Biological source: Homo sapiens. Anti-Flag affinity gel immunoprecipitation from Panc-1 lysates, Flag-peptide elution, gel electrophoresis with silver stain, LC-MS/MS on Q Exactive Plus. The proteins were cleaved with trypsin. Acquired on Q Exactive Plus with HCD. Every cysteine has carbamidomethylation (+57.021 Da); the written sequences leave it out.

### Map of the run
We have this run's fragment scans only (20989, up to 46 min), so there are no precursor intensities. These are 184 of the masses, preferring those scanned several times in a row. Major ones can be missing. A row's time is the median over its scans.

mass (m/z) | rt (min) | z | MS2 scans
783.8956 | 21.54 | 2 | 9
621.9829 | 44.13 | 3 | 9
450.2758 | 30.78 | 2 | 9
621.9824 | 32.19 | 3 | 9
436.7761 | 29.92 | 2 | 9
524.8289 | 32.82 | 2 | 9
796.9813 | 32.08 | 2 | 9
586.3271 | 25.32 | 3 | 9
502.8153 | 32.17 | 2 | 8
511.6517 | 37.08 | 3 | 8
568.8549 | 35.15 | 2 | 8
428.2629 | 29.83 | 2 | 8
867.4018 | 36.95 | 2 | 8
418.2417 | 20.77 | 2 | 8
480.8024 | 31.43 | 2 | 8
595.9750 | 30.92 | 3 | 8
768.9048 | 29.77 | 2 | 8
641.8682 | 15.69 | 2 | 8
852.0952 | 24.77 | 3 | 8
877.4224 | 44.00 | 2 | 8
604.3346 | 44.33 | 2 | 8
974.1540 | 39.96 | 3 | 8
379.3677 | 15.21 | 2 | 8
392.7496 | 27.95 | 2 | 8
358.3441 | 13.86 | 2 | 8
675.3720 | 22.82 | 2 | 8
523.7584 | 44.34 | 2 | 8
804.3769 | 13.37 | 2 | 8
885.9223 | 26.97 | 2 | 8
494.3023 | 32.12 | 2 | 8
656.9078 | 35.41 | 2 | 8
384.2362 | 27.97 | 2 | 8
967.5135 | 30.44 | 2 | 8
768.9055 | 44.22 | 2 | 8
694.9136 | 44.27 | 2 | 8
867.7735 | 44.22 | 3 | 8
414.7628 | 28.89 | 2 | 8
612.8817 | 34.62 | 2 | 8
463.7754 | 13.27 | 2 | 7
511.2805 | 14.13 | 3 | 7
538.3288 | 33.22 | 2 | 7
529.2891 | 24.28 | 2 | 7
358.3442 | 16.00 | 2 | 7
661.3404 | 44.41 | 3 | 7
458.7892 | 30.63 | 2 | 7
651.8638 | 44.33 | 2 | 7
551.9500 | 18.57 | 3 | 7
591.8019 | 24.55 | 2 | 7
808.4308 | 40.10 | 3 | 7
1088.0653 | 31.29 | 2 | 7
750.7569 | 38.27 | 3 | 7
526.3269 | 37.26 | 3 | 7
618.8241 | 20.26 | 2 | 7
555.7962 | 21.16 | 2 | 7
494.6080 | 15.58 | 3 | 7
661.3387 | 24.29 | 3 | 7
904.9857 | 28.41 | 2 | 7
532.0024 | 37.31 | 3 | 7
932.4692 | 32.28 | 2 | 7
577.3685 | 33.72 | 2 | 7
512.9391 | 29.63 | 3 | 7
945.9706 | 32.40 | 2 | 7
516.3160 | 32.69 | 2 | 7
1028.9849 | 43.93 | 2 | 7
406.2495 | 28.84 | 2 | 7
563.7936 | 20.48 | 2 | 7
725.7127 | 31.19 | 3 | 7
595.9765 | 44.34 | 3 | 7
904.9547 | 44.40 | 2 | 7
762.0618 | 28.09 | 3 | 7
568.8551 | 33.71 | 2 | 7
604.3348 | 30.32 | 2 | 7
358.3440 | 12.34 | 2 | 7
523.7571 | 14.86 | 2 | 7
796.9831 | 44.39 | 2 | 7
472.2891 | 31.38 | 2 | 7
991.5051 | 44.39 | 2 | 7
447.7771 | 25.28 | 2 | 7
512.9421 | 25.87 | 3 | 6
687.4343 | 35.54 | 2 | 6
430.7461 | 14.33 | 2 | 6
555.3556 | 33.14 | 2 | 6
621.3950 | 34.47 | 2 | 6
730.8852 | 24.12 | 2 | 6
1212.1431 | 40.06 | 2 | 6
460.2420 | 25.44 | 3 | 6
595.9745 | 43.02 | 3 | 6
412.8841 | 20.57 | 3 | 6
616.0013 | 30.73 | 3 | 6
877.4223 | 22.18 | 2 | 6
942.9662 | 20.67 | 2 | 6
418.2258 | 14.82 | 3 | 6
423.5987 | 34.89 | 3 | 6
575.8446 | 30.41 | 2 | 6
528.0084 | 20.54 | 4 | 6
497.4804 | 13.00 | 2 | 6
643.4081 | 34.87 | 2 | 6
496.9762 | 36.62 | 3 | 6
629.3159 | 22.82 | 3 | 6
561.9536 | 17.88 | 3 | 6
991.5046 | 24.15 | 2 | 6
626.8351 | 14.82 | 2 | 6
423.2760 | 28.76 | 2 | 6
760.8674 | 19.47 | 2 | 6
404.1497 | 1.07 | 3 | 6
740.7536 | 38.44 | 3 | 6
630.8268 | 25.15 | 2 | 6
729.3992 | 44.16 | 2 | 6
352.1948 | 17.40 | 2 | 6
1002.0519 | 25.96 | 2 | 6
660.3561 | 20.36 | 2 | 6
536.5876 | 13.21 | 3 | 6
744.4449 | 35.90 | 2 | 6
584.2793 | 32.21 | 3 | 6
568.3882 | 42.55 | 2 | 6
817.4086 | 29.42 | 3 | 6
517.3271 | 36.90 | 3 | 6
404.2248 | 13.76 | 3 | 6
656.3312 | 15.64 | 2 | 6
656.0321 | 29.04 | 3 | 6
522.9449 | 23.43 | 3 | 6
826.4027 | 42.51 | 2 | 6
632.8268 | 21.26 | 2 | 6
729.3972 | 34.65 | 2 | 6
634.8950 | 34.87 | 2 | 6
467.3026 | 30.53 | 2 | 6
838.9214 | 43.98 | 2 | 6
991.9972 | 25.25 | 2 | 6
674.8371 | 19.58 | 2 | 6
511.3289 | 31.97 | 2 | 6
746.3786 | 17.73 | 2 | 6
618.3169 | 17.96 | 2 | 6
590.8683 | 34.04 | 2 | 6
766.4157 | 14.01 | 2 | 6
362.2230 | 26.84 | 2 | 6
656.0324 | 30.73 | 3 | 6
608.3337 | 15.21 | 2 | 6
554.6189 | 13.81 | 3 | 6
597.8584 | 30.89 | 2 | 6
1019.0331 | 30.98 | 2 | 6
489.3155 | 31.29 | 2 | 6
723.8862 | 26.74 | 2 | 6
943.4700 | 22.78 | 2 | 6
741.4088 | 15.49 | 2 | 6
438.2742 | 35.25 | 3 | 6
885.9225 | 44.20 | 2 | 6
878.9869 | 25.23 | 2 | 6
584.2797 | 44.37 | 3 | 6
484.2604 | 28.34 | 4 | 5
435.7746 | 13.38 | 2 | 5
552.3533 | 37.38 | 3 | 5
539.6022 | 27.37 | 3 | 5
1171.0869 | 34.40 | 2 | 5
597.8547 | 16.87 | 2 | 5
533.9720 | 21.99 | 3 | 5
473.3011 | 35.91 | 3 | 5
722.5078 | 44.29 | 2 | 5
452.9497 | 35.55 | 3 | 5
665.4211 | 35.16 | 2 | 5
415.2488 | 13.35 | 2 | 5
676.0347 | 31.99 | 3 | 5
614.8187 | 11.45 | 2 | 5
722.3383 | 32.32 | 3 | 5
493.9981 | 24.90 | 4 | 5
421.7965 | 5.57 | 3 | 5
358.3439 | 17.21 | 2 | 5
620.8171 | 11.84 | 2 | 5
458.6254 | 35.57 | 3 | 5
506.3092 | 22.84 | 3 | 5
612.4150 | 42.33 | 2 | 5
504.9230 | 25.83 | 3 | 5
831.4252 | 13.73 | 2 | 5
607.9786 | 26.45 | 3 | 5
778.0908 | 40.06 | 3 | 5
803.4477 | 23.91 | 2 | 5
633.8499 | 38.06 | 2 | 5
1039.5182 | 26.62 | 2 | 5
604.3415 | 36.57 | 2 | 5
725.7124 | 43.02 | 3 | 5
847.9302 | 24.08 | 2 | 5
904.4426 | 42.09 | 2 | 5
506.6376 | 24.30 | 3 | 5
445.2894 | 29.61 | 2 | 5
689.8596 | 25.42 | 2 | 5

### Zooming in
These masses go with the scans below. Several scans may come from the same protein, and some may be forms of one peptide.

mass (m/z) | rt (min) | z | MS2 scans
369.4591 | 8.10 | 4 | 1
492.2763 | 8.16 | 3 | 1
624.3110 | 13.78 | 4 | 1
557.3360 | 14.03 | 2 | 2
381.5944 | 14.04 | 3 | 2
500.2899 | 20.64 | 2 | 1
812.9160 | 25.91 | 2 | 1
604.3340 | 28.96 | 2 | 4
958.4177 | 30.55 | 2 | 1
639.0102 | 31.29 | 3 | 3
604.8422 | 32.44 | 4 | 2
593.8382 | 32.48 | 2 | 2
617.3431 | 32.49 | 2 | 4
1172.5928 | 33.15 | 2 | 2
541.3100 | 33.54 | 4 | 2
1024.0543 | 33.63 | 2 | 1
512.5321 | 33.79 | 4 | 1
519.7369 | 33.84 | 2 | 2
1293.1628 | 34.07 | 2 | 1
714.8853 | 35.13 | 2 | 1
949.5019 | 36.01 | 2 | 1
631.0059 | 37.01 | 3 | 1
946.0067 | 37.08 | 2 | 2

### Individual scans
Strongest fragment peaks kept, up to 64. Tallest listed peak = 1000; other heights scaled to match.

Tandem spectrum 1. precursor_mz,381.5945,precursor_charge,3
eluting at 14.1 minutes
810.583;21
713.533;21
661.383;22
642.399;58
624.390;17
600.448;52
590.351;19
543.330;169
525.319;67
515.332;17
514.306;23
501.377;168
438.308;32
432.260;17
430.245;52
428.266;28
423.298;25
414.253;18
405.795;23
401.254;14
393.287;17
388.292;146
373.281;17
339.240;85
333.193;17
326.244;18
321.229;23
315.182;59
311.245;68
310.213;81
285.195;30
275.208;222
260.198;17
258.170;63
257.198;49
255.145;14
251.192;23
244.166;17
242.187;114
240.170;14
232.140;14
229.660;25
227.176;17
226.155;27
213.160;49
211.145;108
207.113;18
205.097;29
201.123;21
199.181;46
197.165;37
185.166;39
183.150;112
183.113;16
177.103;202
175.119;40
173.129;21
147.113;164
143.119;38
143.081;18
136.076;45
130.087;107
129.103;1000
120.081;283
Ions assigned:
y1 +K 147.113
y2 +K 275.208
y3 +L 388.292
y4 +L 501.377
y4^2 251.192
y5 +V 600.448
y6 +L 713.533
y7 +P 810.583
y7^2 405.795
b2 +GF 205.097
b3 +K 333.193
b4 +P 430.245
b5 +L 543.330
b6 +V 642.399
y1-H2O 129.103
y1-NH3 130.087
y2-H2O 257.198
b3-H2O 315.182
b4-NH3^2 207.113
b5-H2O 525.319
b6-H2O 624.390
a2 177.103
a5 515.332
int(PL-CO) 183.150
int(LV-CO) 185.166
int(LL-CO) 199.181
int(PL) 211.145
int(LV) 213.160
int(KP) 226.155
int(LL) 227.176
int(LK) 242.187
int(PLV) 310.213
int(LVL) 326.244
int(KPL) 339.240
int(PLVL) 423.298
int(KPLV) 438.308
imm F 120.081
Possible sequences:
- GFKPLVLLKK: 99%

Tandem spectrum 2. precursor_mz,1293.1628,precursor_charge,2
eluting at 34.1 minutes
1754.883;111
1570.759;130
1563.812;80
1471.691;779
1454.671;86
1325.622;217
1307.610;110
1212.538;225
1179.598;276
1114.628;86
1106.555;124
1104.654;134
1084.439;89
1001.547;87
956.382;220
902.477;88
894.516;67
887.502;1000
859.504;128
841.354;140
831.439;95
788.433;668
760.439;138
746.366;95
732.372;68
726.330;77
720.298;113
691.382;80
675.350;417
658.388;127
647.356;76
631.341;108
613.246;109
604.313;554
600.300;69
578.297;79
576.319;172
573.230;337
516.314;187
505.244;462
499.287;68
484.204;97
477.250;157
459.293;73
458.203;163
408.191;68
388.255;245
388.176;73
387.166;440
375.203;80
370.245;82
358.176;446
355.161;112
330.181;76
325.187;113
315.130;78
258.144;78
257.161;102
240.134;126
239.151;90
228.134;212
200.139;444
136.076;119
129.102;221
Ions assigned:
y3 +KIQ 388.255
y4 +Q 516.314
y5 +D 631.341
y6 +D 746.366
y12 1471.691
y13 +V 1570.759
y15 +AL 1754.883
y20^2 1179.598
b2 +NI 228.134
b3 +P 325.187
b6 +PYF 732.372
b7 +V 831.439
b8 +A 902.477
b10 +LV 1114.628
y3-H2O 370.245
y4-NH3 499.287
y12-NH3 1454.671
a2 200.139
int(PQE) 355.161
int(PPY) 358.176
int(PYF) 408.191
int(PQEE) 484.204
int(PPYF) 505.244
int(PYFVA) 578.297
int(PPYFV) 604.313
int(PQEEE) 613.246
int(PPYFVA) 675.350
int(PYFVAL) 691.382
int(PQEEEL) 726.330
imm Y 136.076
Possible sequences:
- NIPPYFVALVPQEEELDDQKIQ: 99%

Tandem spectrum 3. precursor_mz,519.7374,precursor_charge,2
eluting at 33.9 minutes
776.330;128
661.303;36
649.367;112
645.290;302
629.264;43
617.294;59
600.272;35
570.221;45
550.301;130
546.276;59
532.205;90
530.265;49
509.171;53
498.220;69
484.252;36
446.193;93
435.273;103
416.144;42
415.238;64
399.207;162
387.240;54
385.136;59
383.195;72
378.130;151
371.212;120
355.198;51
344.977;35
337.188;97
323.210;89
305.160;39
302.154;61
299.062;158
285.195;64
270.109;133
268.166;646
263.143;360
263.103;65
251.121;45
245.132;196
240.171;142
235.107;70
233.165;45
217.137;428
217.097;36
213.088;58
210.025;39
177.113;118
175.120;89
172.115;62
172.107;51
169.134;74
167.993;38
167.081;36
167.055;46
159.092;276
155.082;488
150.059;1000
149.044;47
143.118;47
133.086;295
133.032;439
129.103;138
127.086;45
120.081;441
Ions assigned:
y1 +M 150.059
y2 +L 263.143
b2 +FD 263.103
b3 +D 378.130
b5 +PG 532.205
b6 +L 645.290
b7 +M 776.330
y2-H2O 245.132
a2 235.107
a6 617.294
int(PGL) 268.166
int(DPG) 270.109
int(GLM) 302.154
int(DPGL) 383.195
int(DDPG) 385.136
int(PGLM) 399.207
int(GLML) 415.238
imm F 120.081
Possible sequences:
- FDDPGLMLM: 99%

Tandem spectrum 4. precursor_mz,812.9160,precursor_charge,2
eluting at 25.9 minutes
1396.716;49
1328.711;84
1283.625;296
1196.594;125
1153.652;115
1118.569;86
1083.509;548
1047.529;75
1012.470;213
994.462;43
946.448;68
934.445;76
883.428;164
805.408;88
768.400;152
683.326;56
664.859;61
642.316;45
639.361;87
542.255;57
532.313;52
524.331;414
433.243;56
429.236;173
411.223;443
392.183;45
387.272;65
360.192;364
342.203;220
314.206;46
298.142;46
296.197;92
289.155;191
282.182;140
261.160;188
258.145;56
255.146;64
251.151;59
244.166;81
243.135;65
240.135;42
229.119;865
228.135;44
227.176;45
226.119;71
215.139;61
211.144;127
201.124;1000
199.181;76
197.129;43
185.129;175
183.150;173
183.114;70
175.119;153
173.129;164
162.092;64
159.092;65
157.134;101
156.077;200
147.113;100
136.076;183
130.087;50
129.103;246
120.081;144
Ions assigned:
y1 +H 156.077
y2 +V 255.146
y4 +LR 524.331
y5 +D 639.361
y6 +E 768.400
y7 +D 883.428
y8 +E 1012.470
y9 +A 1083.509
y9^2 542.255
y10 +I 1196.594
y11 +S 1283.625
y11^2 642.316
y12 +I 1396.716
b2 +DI 229.119
b3 +I 342.203
b4 +S 429.236
y8-H2O 994.462
b4-H2O 411.223
a2 201.124
a3 314.206
int(IA-CO) 157.134
int(IA) 185.129
int(II-CO) 199.181
int(II) 227.176
Possible sequences:
- DIISIAEDEDLRVH: 99%

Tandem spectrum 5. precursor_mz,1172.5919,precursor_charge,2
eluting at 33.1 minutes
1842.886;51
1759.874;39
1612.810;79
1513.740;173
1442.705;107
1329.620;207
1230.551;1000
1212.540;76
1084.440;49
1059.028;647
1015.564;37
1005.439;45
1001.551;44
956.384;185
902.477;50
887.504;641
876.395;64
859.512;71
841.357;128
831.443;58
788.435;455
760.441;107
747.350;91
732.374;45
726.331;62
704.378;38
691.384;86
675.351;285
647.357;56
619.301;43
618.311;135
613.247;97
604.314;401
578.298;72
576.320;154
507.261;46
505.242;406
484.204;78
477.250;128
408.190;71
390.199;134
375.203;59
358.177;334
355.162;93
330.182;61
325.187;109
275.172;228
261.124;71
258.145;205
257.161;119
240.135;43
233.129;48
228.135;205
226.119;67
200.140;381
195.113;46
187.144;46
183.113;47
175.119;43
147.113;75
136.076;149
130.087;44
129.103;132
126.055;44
Against scan 2, the neutral mass is about 241.14 Da lighter. Shared peaks include scan 2's b2, b3, b6, b7 and b8. Moved by the same mass: that scan's y3 to 147.113 (y1 here), y4 to 275.172 (y2 here), y5 to 390.199 (y3 here), y12 to 1230.551 (y10 here), y13 to 1329.620 (y11 here).
Ions assigned:
y1 +K 147.113
y2 +Q 275.172
y3 +D 390.199
y5 +LD 618.311
y6 +E 747.350
y7 +E 876.395
y8 +E 1005.439
y10 +PQ 1230.551
y11 +V 1329.620
y12 +L 1442.705
y13 +A 1513.740
y14 +V 1612.810
y15 +F 1759.874
y18^2 +PPY 1059.028
b2 +NI 228.135
b3 +P 325.187
b6 +PYF 732.374
b7 +V 831.443
b8 +A 902.477
b9 +L 1015.564
y1-H2O 129.103
y1-NH3 130.087
y2-H2O 257.161
y2-NH3 258.145
y10-H2O 1212.540
a2 200.140
a6 704.378
int(PP) 195.113
int(PQ) 226.119
int(PY-CO) 233.129
int(PY) 261.124
int(PQE) 355.162
int(PPY) 358.177
int(PYF) 408.190
int(PQEE) 484.204
int(PPYF) 505.242
int(PYFV) 507.261
int(PYFVA) 578.298
int(PPYFV) 604.314
int(PQEEE) 613.247
int(PPYFVA) 675.351
int(PYFVAL) 691.384
int(PQEEEL) 726.331
imm Y 136.076
Possible sequences:
- NIPPYFVALVPQEEELDDQK: 99%

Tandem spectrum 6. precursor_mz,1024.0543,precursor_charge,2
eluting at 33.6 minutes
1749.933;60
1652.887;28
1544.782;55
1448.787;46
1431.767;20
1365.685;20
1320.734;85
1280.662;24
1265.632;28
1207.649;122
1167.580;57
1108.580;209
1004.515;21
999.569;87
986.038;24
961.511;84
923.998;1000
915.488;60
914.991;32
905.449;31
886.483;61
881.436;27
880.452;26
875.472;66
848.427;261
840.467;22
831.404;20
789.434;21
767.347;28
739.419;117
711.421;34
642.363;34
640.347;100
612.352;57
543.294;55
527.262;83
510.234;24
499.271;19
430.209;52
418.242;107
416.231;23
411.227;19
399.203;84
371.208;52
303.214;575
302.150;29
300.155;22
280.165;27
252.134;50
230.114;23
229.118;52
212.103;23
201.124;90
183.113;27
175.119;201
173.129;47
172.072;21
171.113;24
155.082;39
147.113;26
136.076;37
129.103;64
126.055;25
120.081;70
Ions assigned:
y1 +R 175.119
y2 +K 303.214
y3 +D 418.242
y7 848.427
y8 +L 961.511
y9 +F 1108.580
y10 +V 1207.649
y11 +L 1320.734
y12 +Q 1448.787
y14 +GF 1652.887
y15 +P 1749.933
y15^2 875.472
y16^2 +P 923.998
b2 +VT 201.124
b8 840.467
y7-NH3 831.404
y12-NH3 1431.767
y13-H2O^2 789.434
y16-H2O^2 914.991
y16-NH3^2 915.488
b2-H2O 183.113
b3-H2O 280.165
a2 173.129
int(PG) 155.082
int(PPG) 252.134
int(PGF) 302.150
int(PPGF) 399.203
int(PGFQ) 430.209
int(PPGFQ) 527.262
int(PGFQL) 543.294
int(PPGFQL) 640.347
int(PGFQLV) 642.363
imm F 120.081
Possible sequences:
- VTPPGFQLVFLPFADDKR: 99%

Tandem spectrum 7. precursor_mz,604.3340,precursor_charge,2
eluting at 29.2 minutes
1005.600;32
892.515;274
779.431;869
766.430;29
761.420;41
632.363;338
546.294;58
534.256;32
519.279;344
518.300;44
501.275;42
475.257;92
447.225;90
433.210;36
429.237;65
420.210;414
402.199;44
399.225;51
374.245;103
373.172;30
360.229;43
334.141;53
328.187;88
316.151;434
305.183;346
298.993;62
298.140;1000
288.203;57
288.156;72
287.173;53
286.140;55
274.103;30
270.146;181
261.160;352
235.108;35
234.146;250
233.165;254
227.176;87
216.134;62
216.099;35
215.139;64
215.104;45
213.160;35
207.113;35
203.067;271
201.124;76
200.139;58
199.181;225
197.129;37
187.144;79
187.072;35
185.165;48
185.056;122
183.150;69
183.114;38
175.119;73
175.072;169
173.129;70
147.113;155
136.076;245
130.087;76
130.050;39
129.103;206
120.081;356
Ions assigned:
y1 +K 147.113
y2 +S 234.146
y3 +A 305.183
y4 +D 420.210
y5 +V 519.279
y6 +L 632.363
y7 +F 779.431
y8 +I 892.515
y9 +L 1005.600
b2 +DS 203.067
b3 +L 316.151
b4 +I 429.237
y1-H2O 129.103
y1-NH3 130.087
y2-H2O 216.134
y3-H2O 287.173
y4-H2O 402.199
y7-H2O 761.420
b2-H2O 185.056
b3-H2O 298.140
a2 175.072
a3 288.156
int(SL-CO) 173.129
int(SL-H2O) 183.114
int(LV-CO) 185.165
int(DA) 187.072
int(LI-CO) 199.181
int(SL) 201.124
int(LV) 213.160
int(VD) 215.104
int(LI) 227.176
int(IF-CO) 233.165
int(IF) 261.160
int(DAS) 274.103
int(VDA) 286.140
int(LVD) 328.187
int(FLV) 360.229
int(VDAS) 373.172
int(LIF) 374.245
int(LVDA) 399.225
int(FLVD) 475.257
imm F 120.081
Possible sequences:
- DSLIFLVDASK: 99%

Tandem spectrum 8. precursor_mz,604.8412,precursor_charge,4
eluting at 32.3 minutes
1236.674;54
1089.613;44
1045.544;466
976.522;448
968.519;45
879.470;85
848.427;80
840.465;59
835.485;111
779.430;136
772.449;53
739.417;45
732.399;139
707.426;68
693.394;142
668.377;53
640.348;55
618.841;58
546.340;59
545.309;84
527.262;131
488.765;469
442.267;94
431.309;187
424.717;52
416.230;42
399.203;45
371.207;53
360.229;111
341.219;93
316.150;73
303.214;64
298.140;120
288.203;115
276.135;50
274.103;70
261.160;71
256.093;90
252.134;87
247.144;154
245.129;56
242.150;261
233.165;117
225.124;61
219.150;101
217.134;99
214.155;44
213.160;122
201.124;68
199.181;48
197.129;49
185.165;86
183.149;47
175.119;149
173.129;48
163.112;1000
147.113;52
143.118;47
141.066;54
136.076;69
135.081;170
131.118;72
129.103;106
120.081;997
Ions assigned:
y1 +K 147.113
y2 +R 303.214
y3 +K 431.309
y4 +D 546.340
y6 +AD 732.399
y7 +F 879.470
y8 +P 976.522
y8^2 488.765
y9 +L 1089.613
y9^2 545.309
y10 +F 1236.674
y10^2 618.841
y11^2 +V 668.377
b2 +IQ 242.150
b3 +V 341.219
b4 +T 442.267
b7 +PPG 693.394
b8 +F 840.465
b9 +Q 968.519
y1-H2O 129.103
b2-NH3 225.124
a2 214.155
int(VT-CO) 173.129
int(LV-CO) 185.165
int(VT) 201.124
int(LV) 213.160
int(PF-CO) 217.134
int(VF-CO) 219.150
int(FL-CO) 233.165
int(PF) 245.129
int(VF) 247.144
int(PPG) 252.134
int(FL) 261.160
int(FQ) 276.135
int(LVF) 360.229
int(PPGF) 399.203
int(PPGFQ) 527.262
int(PPGFQL) 640.348
imm F 120.081
Possible sequences:
- IQVTPPGFQLVFLPFADDKRK: 99%

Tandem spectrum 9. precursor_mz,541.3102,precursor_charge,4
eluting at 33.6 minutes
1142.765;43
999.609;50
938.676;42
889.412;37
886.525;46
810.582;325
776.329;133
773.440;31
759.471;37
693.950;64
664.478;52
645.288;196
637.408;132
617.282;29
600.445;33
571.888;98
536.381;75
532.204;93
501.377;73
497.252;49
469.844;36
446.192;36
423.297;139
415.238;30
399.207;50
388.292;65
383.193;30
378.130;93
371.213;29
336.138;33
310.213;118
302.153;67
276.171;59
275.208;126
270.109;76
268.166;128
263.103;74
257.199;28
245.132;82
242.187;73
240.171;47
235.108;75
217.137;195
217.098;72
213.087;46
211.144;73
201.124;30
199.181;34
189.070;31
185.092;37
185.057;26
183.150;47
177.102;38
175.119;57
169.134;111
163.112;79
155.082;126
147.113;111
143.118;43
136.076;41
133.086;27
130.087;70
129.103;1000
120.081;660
Relative to scan 1, the neutral mass is about 1019.45 Da heavier. Recurring here: scan 1's y1, y2, y3, y4, y5 and y7.
Ions assigned:
y1 +K 147.113
y2 +K 275.208
y3 +L 388.292
y4 +L 501.377
y5 +V 600.445
y7 +PL 810.582
y8 +K 938.676
y8^2 469.844
y10 +GF 1142.765
y10^2 571.888
y11^2 +M 637.408
y12^2 +L 693.950
y13^2 +M 759.471
b2 +FD 263.103
b3 +D 378.130
b5 +PG 532.204
b6 +L 645.288
b7 +M 776.329
b8 +L 889.412
y1-H2O 129.103
y1-NH3 130.087
y2-H2O 257.199
a2 235.108
int(PG) 155.082
int(PL-CO) 183.150
int(DP-CO) 185.092
int(MG) 189.070
int(PL) 211.144
int(DP) 213.087
int(LM-CO) 217.137
int(LK) 242.187
int(LM) 245.132
int(PGL) 268.166
int(DPG) 270.109
int(FK) 276.171
int(GLM) 302.153
int(PLV) 310.213
int(MGF) 336.138
int(DPGL) 383.193
int(PGLM) 399.207
int(GLML) 415.238
int(PLVL) 423.297
int(PLVLL) 536.381
int(PLVLLK) 664.478
imm F 120.081
Possible sequences:
- FDDPGLMLMGFKPLVLLKK: 99%

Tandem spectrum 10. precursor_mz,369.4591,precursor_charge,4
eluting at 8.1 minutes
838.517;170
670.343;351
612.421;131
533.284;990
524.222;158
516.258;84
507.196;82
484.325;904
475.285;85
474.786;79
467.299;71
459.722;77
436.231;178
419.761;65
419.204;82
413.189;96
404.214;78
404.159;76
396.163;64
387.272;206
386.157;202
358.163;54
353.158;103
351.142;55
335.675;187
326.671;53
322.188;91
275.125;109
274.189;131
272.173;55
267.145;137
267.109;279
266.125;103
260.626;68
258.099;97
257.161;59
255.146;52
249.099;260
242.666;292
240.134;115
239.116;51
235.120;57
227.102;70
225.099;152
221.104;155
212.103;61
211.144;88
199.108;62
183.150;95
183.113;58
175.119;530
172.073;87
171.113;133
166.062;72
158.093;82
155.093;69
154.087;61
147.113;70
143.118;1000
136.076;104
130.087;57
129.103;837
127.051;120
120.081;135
Ions assigned:
y1 +R 175.119
y2 +V 274.189
y3 +L 387.272
y4 +P 484.325
y4^2 242.666
y5 +K 612.421
y7 +PE 838.517
y7^2 419.761
b2 +LG 171.113
y1-NH3 158.093
y4-NH3 467.299
y8-H2O^2 474.786
b3-H2O 267.145
a2 143.118
a3 257.161
int(SHQ) 353.158
int(GNSH) 396.163
y8-H2O^2 isotope 475.285
Possible sequences:
- LGNSHQPEKPLVR: 99%

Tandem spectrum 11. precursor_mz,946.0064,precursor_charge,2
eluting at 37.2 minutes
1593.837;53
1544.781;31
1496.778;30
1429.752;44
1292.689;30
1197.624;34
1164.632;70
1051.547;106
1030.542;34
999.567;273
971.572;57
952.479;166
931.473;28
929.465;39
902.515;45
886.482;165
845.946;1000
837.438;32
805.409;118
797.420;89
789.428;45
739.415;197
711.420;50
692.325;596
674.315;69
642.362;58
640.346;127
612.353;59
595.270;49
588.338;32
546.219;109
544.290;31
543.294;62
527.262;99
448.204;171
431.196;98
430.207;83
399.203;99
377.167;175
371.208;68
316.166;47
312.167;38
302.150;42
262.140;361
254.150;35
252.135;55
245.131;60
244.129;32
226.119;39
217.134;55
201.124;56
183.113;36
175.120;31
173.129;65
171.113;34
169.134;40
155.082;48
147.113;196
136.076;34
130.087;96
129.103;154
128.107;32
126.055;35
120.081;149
Relative to scan 6, the neutral mass is about 156.10 Da lighter. Recurring here: scan 6's b2. Moved by the same mass: scan 6's y2 to 147.113 (y1 here), y3 to 262.140 (y2 here), y7 to 692.325 (y6 here), y8 to 805.409 (y7 here), y9 to 952.479 (y8 here).
Ions assigned:
y1 +K 147.113
y2 +D 262.140
y3 +D 377.167
y4 +A 448.204
y5 +F 595.270
y6 +P 692.325
y7 +L 805.409
y8 +F 952.479
y9 +V 1051.547
y10 +L 1164.632
y11 +Q 1292.689
y13 +GF 1496.778
y14 +P 1593.837
y14^2 797.420
y15^2 +P 845.946
b2 +VT 201.124
y1-H2O 129.103
y1-NH3 130.087
y2-H2O 244.129
y6-H2O 674.315
y15-NH3^2 837.438
b2-H2O 183.113
a2 173.129
int(PG) 155.082
int(PF-CO) 217.134
int(PF) 245.131
int(PPG) 252.135
int(PGF) 302.150
int(PFA) 316.166
int(PPGF) 399.203
int(PGFQ) 430.207
int(PFAD) 431.196
int(PPGFQ) 527.262
int(PGFQL) 543.294
int(PFADD) 546.219
int(PPGFQL) 640.346
int(PGFQLV) 642.362
imm F 120.081
Possible sequences:
- VTPPGFQLVFLPFADDK: 99%

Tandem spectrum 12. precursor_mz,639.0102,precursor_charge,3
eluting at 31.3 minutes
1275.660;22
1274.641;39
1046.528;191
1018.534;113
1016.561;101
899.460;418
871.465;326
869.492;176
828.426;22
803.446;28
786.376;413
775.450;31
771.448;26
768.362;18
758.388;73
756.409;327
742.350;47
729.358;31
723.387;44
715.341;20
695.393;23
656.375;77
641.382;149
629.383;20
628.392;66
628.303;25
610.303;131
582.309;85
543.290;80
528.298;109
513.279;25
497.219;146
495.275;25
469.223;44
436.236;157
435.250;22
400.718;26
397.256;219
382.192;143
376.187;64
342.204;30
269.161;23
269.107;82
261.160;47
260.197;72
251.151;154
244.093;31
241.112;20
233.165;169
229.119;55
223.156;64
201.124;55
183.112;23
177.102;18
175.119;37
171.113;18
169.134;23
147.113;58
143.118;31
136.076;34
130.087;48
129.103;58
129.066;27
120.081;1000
Ions assigned:
y1 +K 147.113
y2 +L 260.197
y3 +H 397.256
y4 +M 528.298
y5 +L 641.382
y6 +D 756.409
y7 +L 869.492
y7^2 435.250
y8 +F 1016.561
b2 +AG 129.066
b3 +D 244.093
b5 +LR 513.279
b6 +D 628.303
b7 +T 729.358
b8 +G 786.376
b9 +I 899.460
b10 +F 1046.528
b12 +LD 1274.641
y1-H2O 129.103
y1-NH3 130.087
b8-H2O 768.362
a9 871.465
a10 1018.534
int(GI-CO) 143.118
int(GI) 171.113
int(DL-CO) 201.124
int(HL-CO) 223.156
int(DL) 229.119
int(IF-CO) 233.165
int(MH-CO) 241.112
int(HL) 251.151
int(IF) 261.160
int(MH) 269.107
int(LDL) 342.204
int(FLD) 376.187
int(LMH) 382.192
int(LMHL) 495.275
int(DLMH) 497.219
imm F 120.081
Possible sequences:
- AGDLRDTGIFLDLMHLK: 99%

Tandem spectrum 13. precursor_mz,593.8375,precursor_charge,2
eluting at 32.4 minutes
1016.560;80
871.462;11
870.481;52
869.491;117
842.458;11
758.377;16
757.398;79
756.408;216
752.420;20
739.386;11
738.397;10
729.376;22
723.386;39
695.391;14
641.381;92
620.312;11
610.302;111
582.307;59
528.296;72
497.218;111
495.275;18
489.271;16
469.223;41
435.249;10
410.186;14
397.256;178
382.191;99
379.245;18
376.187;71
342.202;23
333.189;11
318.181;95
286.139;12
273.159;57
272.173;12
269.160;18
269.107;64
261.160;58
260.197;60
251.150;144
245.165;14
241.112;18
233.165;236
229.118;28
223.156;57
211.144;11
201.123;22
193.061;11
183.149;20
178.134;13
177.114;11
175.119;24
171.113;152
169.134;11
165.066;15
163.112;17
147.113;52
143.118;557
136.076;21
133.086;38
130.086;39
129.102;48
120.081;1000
Relative to scan 12, this peptide measures about 728.35 Da lighter. Shared peaks include that scan's y2, y3, y4, y5, y6, y7, y7^2 and y8. Moved by the same mass: scan 12's b9 to 171.113 (b2 here), b10 to 318.181 (b3 here).
Ions assigned:
y1 +K 147.113
y2 +L 260.197
y3 +H 397.256
y4 +M 528.296
y5 +L 641.381
y6 +D 756.408
y7 +L 869.491
y7^2 435.249
y8 +F 1016.560
b2 +GI 171.113
b3 +F 318.181
y1-H2O 129.102
y1-NH3 130.086
y3-H2O 379.245
y6-H2O 738.397
y6-NH3 739.386
a2 143.118
int(LD-CO) 201.123
int(HL-CO) 223.156
int(LD) 229.118
int(IF-CO) 233.165
int(MH-CO) 241.112
int(HL) 251.150
int(IF) 261.160
int(MH) 269.107
int(LDL) 342.202
int(FLD) 376.187
int(LMH) 382.191
int(IFLD) 489.271
int(LMHL) 495.275
int(DLMH) 497.218
imm F 120.081
Possible sequences:
- GIFLDLMHLK: 99%

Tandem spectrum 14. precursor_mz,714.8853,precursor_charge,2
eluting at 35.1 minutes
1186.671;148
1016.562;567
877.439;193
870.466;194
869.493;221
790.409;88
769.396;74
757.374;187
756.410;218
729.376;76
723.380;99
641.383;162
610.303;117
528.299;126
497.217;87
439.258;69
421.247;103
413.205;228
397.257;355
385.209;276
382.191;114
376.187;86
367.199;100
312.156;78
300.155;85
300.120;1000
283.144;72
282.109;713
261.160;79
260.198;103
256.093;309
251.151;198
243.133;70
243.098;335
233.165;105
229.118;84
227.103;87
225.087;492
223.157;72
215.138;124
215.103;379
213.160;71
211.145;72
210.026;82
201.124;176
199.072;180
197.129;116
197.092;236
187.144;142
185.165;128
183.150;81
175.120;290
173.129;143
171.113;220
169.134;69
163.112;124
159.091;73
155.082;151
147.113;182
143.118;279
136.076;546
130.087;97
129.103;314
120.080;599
Against scan 13, the neutral mass is about 242.10 Da heavier. Shared peaks include scan 13's y1, y2, y3, y4, y5, y6, y7 and y8. Moved by the same mass: scan 13's b2 to 413.205 (b4 here).
Ions assigned:
y1 +K 147.113
y2 +L 260.198
y3 +H 397.257
y4 +M 528.299
y5 +L 641.383
y6 +D 756.410
y7 +L 869.493
y8 +F 1016.562
y10 +GI 1186.671
b2 +[+26.0157]-DT 243.098
b3 +G 300.120
b4 +I 413.205
y1-H2O 129.103
y1-NH3 130.087
b2-H2O 225.087
b3-H2O 282.109
a2 215.103
a4 385.209
int(GI-CO) 143.118
int(GI) 171.113
int(LD-CO) 201.124
int(HL-CO) 223.157
int(LD) 229.118
int(IF-CO) 233.165
int(HL) 251.151
int(IF) 261.160
int(FLD) 376.187
int(LMH) 382.191
int(DLMH) 497.217
imm F 120.080
Possible sequences:
- [+26.0157]-DTGIFLDLMHLK: 85%

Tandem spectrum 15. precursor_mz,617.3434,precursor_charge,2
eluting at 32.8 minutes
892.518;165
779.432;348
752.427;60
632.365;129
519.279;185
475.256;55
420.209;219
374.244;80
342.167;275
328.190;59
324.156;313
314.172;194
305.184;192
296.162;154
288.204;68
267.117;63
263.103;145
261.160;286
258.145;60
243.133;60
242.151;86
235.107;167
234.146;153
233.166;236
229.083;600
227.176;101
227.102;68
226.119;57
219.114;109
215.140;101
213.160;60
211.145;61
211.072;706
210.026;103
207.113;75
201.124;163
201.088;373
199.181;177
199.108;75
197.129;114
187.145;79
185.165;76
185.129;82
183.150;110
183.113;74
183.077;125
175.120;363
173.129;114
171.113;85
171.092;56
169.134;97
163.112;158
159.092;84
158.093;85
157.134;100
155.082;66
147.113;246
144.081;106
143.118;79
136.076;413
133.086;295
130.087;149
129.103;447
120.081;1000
Against scan 7, the neutral mass is about 26.02 Da heavier. Shared peaks include that scan's y1, y2, y3, y4, y5, y6, y7 and y8. Moved by the same mass: scan 7's b2 to 229.083, b3 to 342.167.
Ions assigned:
y1 +K 147.113
y2 +S 234.146
y3 +A 305.184
y4 +D 420.209
y5 +V 519.279
y6 +L 632.365
y7 +F 779.432
y8 +I 892.518
b2 +[+26.0157]-DS 229.083
b3 +L 342.167
y1-H2O 129.103
y1-NH3 130.087
b2-H2O 211.072
b3-H2O 324.156
a2 201.088
a3 314.172
int(SL-CO) 173.129
int(SL-H2O) 183.113
int(LV-CO) 185.165
int(LI-CO) 199.181
int(SL) 201.124
int(LV) 213.160
int(LI) 227.176
int(IF-CO) 233.166
int(IF) 261.160
int(LVD) 328.190
int(LIF) 374.244
int(FLVD) 475.256
imm F 120.081
Possible sequences:
- [+26.0157]-DSLIFLVDASK: 85%

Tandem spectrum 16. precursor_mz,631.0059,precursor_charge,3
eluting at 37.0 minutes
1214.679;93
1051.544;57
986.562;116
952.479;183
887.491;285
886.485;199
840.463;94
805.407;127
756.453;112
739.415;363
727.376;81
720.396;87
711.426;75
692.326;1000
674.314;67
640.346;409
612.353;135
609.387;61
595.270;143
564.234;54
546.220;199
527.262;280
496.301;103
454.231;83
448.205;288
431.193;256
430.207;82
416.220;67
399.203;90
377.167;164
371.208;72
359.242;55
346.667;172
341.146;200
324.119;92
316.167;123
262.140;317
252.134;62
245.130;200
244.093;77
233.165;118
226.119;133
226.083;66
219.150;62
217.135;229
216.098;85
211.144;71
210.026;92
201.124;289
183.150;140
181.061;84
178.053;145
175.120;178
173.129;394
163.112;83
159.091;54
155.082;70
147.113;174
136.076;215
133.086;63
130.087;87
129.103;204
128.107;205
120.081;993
The same neutral mass as scan 11, at another charge and at about the same time. The peaks in common include scan 11's y2, y3, y4, y5, y6, y7, y8 and y9.
Ions assigned:
y1 +K 147.113
y2 +D 262.140
y3 +D 377.167
y4 +A 448.205
y5 +F 595.270
y6 +P 692.326
y6^2 346.667
y7 +L 805.407
y8 +F 952.479
y9 +V 1051.544
b2 +VT 201.124
b7 727.376
b8 +L 840.463
y1-H2O 129.103
y1-NH3 130.087
y6-H2O 674.314
a2 173.129
int(PG) 155.082
int(LP-CO) 183.150
int(LP) 211.144
int(PF-CO) 217.135
int(PF) 245.130
int(PPG) 252.134
int(PFA) 316.167
int(PPGF) 399.203
int(PGFQ) 430.207
int(PFAD) 431.193
int(PPGFQ) 527.262
int(PFADD) 546.220
int(PPGFQL) 640.346
imm F 120.081
Possible sequences:
- VTPPGFQLVFLPFADDK: 99%

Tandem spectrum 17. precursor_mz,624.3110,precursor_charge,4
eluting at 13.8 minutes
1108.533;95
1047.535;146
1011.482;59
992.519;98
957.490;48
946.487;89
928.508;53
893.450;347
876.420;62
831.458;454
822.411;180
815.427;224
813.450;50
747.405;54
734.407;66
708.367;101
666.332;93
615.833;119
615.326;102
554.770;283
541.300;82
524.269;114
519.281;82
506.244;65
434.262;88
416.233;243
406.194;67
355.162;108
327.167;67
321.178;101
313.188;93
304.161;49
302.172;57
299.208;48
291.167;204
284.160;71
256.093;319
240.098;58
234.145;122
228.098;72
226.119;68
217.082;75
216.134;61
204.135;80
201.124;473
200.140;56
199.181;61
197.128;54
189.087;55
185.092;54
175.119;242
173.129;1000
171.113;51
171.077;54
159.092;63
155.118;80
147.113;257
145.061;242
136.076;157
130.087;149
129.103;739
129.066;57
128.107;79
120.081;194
Ions assigned:
y1 +R 175.119
y8 1011.482
y8^2 506.244
y9 +P 1108.533
y9^2 554.770
b3 +KVA 299.208
y11-H2O^2 666.332
b8-H2O 822.411
imm F 120.081
Possible sequences:
- KVAPQNDSFGTQLPPMHQQQSR: 60%

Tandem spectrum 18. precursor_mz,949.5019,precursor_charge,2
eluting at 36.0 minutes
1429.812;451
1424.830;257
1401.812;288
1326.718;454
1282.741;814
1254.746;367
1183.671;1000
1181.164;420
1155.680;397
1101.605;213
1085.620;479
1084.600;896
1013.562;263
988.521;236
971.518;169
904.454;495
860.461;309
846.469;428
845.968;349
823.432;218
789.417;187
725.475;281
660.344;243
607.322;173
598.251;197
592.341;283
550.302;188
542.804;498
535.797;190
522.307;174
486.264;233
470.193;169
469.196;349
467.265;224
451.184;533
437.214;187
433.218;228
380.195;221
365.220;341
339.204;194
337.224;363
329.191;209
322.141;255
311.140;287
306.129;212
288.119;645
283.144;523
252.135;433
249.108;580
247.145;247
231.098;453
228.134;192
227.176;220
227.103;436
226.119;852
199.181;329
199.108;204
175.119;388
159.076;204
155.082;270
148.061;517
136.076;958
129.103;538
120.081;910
Ions assigned:
y1 +E 148.061
y2 +T 249.108
y3 +G 306.129
y4 +Y 469.196
b2 +II 227.176
b9 1013.562
b10 +A 1084.600
b10^2 542.804
b11 +V 1183.671
b11^2 592.341
b12 +V 1282.741
b13 +F 1429.812
y2-H2O 231.098
y3-H2O 288.119
y4-H2O 451.184
y5-H2O 598.251
a2 199.181
a11 1155.680
a12 1254.746
a13 1401.812
int(GT) 159.076
int(VF) 247.145
int(FY-CO) 283.144
int(FY) 311.140
int(YGT) 322.141
imm F 120.081
imm Y 136.076
Possible sequences:
- IISSDRDLLAVVFYGTE: 99%

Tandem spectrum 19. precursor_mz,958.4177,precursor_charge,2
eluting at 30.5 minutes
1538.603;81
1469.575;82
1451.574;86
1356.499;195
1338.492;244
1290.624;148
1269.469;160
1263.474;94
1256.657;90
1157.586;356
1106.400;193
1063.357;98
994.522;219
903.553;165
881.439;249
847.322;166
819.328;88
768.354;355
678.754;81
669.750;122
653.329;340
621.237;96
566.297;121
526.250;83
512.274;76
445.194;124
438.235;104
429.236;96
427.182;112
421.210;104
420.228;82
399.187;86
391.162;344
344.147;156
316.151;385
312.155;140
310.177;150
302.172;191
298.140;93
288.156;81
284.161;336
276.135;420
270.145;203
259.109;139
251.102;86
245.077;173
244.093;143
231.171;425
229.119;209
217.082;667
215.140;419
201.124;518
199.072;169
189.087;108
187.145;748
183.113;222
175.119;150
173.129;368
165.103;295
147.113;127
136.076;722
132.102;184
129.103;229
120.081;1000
Ions assigned:
y1 +L 132.102
y2 +V 231.171
b2 +FQ 276.135
b3 +D 391.162
b7 847.322
b10 +GSD 1106.400
b11 +Y 1269.469
b12 +S 1356.499
b12^2 678.754
b13 +L 1469.575
y4-H2O 429.236
b2-NH3 259.109
b12-H2O 1338.492
b12-H2O^2 669.750
b13-H2O 1451.574
b14-H2O 1538.603
a7 819.328
int(SLS-H2O) 270.145
int(SLS) 288.156
int(SEV-H2O) 298.140
int(SEV) 316.151
imm F 120.081
imm Y 136.076
Possible sequences:
- FQDMMGHGSDYSLSEVL: 99%

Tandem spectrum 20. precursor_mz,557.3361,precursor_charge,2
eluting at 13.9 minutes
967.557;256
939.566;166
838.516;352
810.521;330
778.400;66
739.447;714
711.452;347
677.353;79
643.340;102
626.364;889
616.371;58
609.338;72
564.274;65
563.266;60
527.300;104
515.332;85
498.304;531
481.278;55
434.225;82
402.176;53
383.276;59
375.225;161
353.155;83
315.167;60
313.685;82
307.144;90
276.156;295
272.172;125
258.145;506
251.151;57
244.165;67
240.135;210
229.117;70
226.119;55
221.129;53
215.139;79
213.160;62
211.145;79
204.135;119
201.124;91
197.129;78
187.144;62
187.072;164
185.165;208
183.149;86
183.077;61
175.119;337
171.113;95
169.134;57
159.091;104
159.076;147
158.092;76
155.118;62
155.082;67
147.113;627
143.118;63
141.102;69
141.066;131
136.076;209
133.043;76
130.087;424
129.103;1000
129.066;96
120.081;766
Ions assigned:
y1 +K 147.113
y2 +E 276.156
y3 +V 375.225
y5 +QI 616.371
b3 +RLL 383.276
b4 +D 498.304
b5 +Q 626.364
b5^2 313.685
b6 +I 739.447
b7 +V 838.516
b8 +E 967.557
y1-H2O 129.103
y1-NH3 130.087
y2-H2O 258.145
b4-NH3 481.278
b5-NH3 609.338
a6 711.452
a7 810.521
a8 939.566
int(IV-CO) 185.165
int(LD-CO) 201.124
int(IV) 213.160
int(LD) 229.117
Possible sequences:
- RLLDQIVEK: 99%

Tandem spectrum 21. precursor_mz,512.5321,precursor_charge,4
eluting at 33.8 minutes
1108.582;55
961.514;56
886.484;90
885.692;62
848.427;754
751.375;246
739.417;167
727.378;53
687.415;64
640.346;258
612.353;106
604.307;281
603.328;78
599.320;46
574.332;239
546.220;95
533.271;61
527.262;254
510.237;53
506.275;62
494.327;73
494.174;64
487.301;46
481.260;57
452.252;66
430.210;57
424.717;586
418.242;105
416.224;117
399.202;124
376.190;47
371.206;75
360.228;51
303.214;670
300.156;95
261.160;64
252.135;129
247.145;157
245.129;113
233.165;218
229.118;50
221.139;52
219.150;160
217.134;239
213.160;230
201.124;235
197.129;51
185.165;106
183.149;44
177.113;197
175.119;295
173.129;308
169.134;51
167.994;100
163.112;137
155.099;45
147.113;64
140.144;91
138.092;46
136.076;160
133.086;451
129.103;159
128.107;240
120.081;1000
The same neutral mass as scan 6, in a different charge state and at about the same time. Recurring here: scan 6's b2, y1, y2, y3, y7, y8 and y9.
Ions assigned:
y1 +R 175.119
y2 +K 303.214
y3 +D 418.242
y4 +D 533.271
y5 +A 604.307
y6 +F 751.375
y6^2 376.190
y7 +P 848.427
y7^2 424.717
y8 +L 961.514
y8^2 481.260
y9 +F 1108.582
b2 +VT 201.124
b5 +PPG 452.252
b6 +F 599.320
b7 +Q 727.378
a2 173.129
int(LV-CO) 185.165
int(LV) 213.160
int(PF-CO) 217.134
int(VF-CO) 219.150
int(FL-CO) 233.165
int(PF) 245.129
int(VF) 247.145
int(PPG) 252.135
int(FL) 261.160
int(LVF) 360.228
int(PPGF) 399.202
int(PGFQ) 430.210
int(PPGFQ) 527.262
int(PFADD) 546.220
int(PPGFQL) 640.346
imm F 120.081
Possible sequences:
- VTPPGFQLVFLPFADDKR: 99%

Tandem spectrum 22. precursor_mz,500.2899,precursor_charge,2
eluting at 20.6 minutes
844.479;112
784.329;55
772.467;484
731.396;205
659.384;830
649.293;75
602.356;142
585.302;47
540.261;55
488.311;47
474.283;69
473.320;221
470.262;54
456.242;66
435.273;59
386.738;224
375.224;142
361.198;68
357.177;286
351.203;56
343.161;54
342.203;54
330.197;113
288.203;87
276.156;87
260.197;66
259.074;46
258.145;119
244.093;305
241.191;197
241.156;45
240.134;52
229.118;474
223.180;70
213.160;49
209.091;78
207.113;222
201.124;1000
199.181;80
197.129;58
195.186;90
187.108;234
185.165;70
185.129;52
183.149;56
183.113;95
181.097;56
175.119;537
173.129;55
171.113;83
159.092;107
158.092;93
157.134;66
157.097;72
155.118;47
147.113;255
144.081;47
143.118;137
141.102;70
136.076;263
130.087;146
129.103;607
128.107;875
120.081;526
Compared with scan 20, this peptide measures about 114.09 Da lighter. The peaks in common include scan 20's y1, y2 and y3.
Ions assigned:
y1 +K 147.113
y2 +E 276.156
y3 +V 375.224
y4 +I 488.311
y6 +DQ 731.396
y7 +L 844.479
y1-H2O 129.103
y1-NH3 130.087
y2-H2O 258.145
a1 128.107
a2 241.191
Possible sequences:
- [+42.0106]-LLDQIVEK: 75%

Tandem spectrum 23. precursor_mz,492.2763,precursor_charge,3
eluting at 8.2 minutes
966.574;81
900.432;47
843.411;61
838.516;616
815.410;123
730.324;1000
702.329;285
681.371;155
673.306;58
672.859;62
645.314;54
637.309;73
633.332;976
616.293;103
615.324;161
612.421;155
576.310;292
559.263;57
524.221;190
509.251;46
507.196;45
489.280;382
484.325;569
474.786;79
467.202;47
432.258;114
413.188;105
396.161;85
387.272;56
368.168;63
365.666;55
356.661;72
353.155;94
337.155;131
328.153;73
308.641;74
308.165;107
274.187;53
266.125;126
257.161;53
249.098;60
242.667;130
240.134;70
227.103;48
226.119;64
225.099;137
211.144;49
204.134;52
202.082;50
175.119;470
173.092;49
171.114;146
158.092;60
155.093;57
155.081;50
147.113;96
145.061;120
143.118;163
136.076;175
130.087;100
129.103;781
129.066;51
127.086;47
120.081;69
Same neutral mass as scan 10, in a different charge state and at about the same time. Recurring here: that scan's b2, y1, y2, y3, y4, y4^2, y5 and y7.
Ions assigned:
y1 +R 175.119
y2 +V 274.187
y3 +L 387.272
y4 +P 484.325
y4^2 242.667
y5 +K 612.421
y7 +PE 838.516
y8 +Q 966.574
y12^2 681.371
b2 +LG 171.114
b5 +NSH 509.251
b6 +Q 637.309
y1-NH3 158.092
y8-H2O^2 474.786
y12-NH3^2 672.859
a2 143.118
a3 257.161
int(SHQ) 353.155
int(GNSH) 396.161
int(NSHQ) 467.202
Possible sequences:
- LGNSHQPEKPLVR: 99%

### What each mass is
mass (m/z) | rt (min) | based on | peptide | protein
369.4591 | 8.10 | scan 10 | LGNSHQPEKPLVR | MRE11
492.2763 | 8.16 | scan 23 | LGNSHQPEKPLVR | MRE11
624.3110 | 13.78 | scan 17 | KVAPQNDSFGTQLPPMHQQQSR (uncertain) | FUBP1, if the peptide is right
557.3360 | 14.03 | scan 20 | RLLDQIVEK | FUBP1
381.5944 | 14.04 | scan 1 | GFKPLVLLKK | XRCC6
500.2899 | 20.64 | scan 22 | [+42.0106]-LLDQIVEK (uncertain) | FUBP1, if the peptide is right
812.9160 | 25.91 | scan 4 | DIISIAEDEDLRVH | XRCC6
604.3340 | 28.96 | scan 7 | DSLIFLVDASK | XRCC6
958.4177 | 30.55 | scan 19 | FQDMMGHGSDYSLSEVL | XRCC6
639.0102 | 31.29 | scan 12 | AGDLRDTGIFLDLMHLK | XRCC6
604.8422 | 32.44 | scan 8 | IQVTPPGFQLVFLPFADDKRK | XRCC6
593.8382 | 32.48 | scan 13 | GIFLDLMHLK | XRCC6
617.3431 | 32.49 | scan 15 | [+26.0157]-DSLIFLVDASK | XRCC6
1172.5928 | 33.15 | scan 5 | NIPPYFVALVPQEEELDDQK | XRCC6
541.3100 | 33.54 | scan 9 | FDDPGLMLMGFKPLVLLKK | XRCC6
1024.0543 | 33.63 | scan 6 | VTPPGFQLVFLPFADDKR | XRCC6
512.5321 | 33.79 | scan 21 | VTPPGFQLVFLPFADDKR | XRCC6
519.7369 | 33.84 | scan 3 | FDDPGLMLM | XRCC6
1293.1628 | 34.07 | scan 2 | NIPPYFVALVPQEEELDDQKIQ | XRCC6
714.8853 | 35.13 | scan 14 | [+26.0157]-DTGIFLDLMHLK | XRCC6
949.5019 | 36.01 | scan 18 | IISSDRDLLAVVFYGTE | XRCC6
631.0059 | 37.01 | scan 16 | VTPPGFQLVFLPFADDK | XRCC6
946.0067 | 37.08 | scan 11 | VTPPGFQLVFLPFADDK | XRCC6

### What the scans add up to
- Scans 1, 2, 3, 4, 5, 6, 7, 8, 9, 11, 12, 13, 14, 15, 16, 18, 19 and 21: 15 peptides of X-ray repair cross-complementing protein 6 (XRCC6, P12956). These scans cover residues 36-46, 75-91, 131-147, 190-206, 219-232, 340-358 and 405-445 of its 609 residues.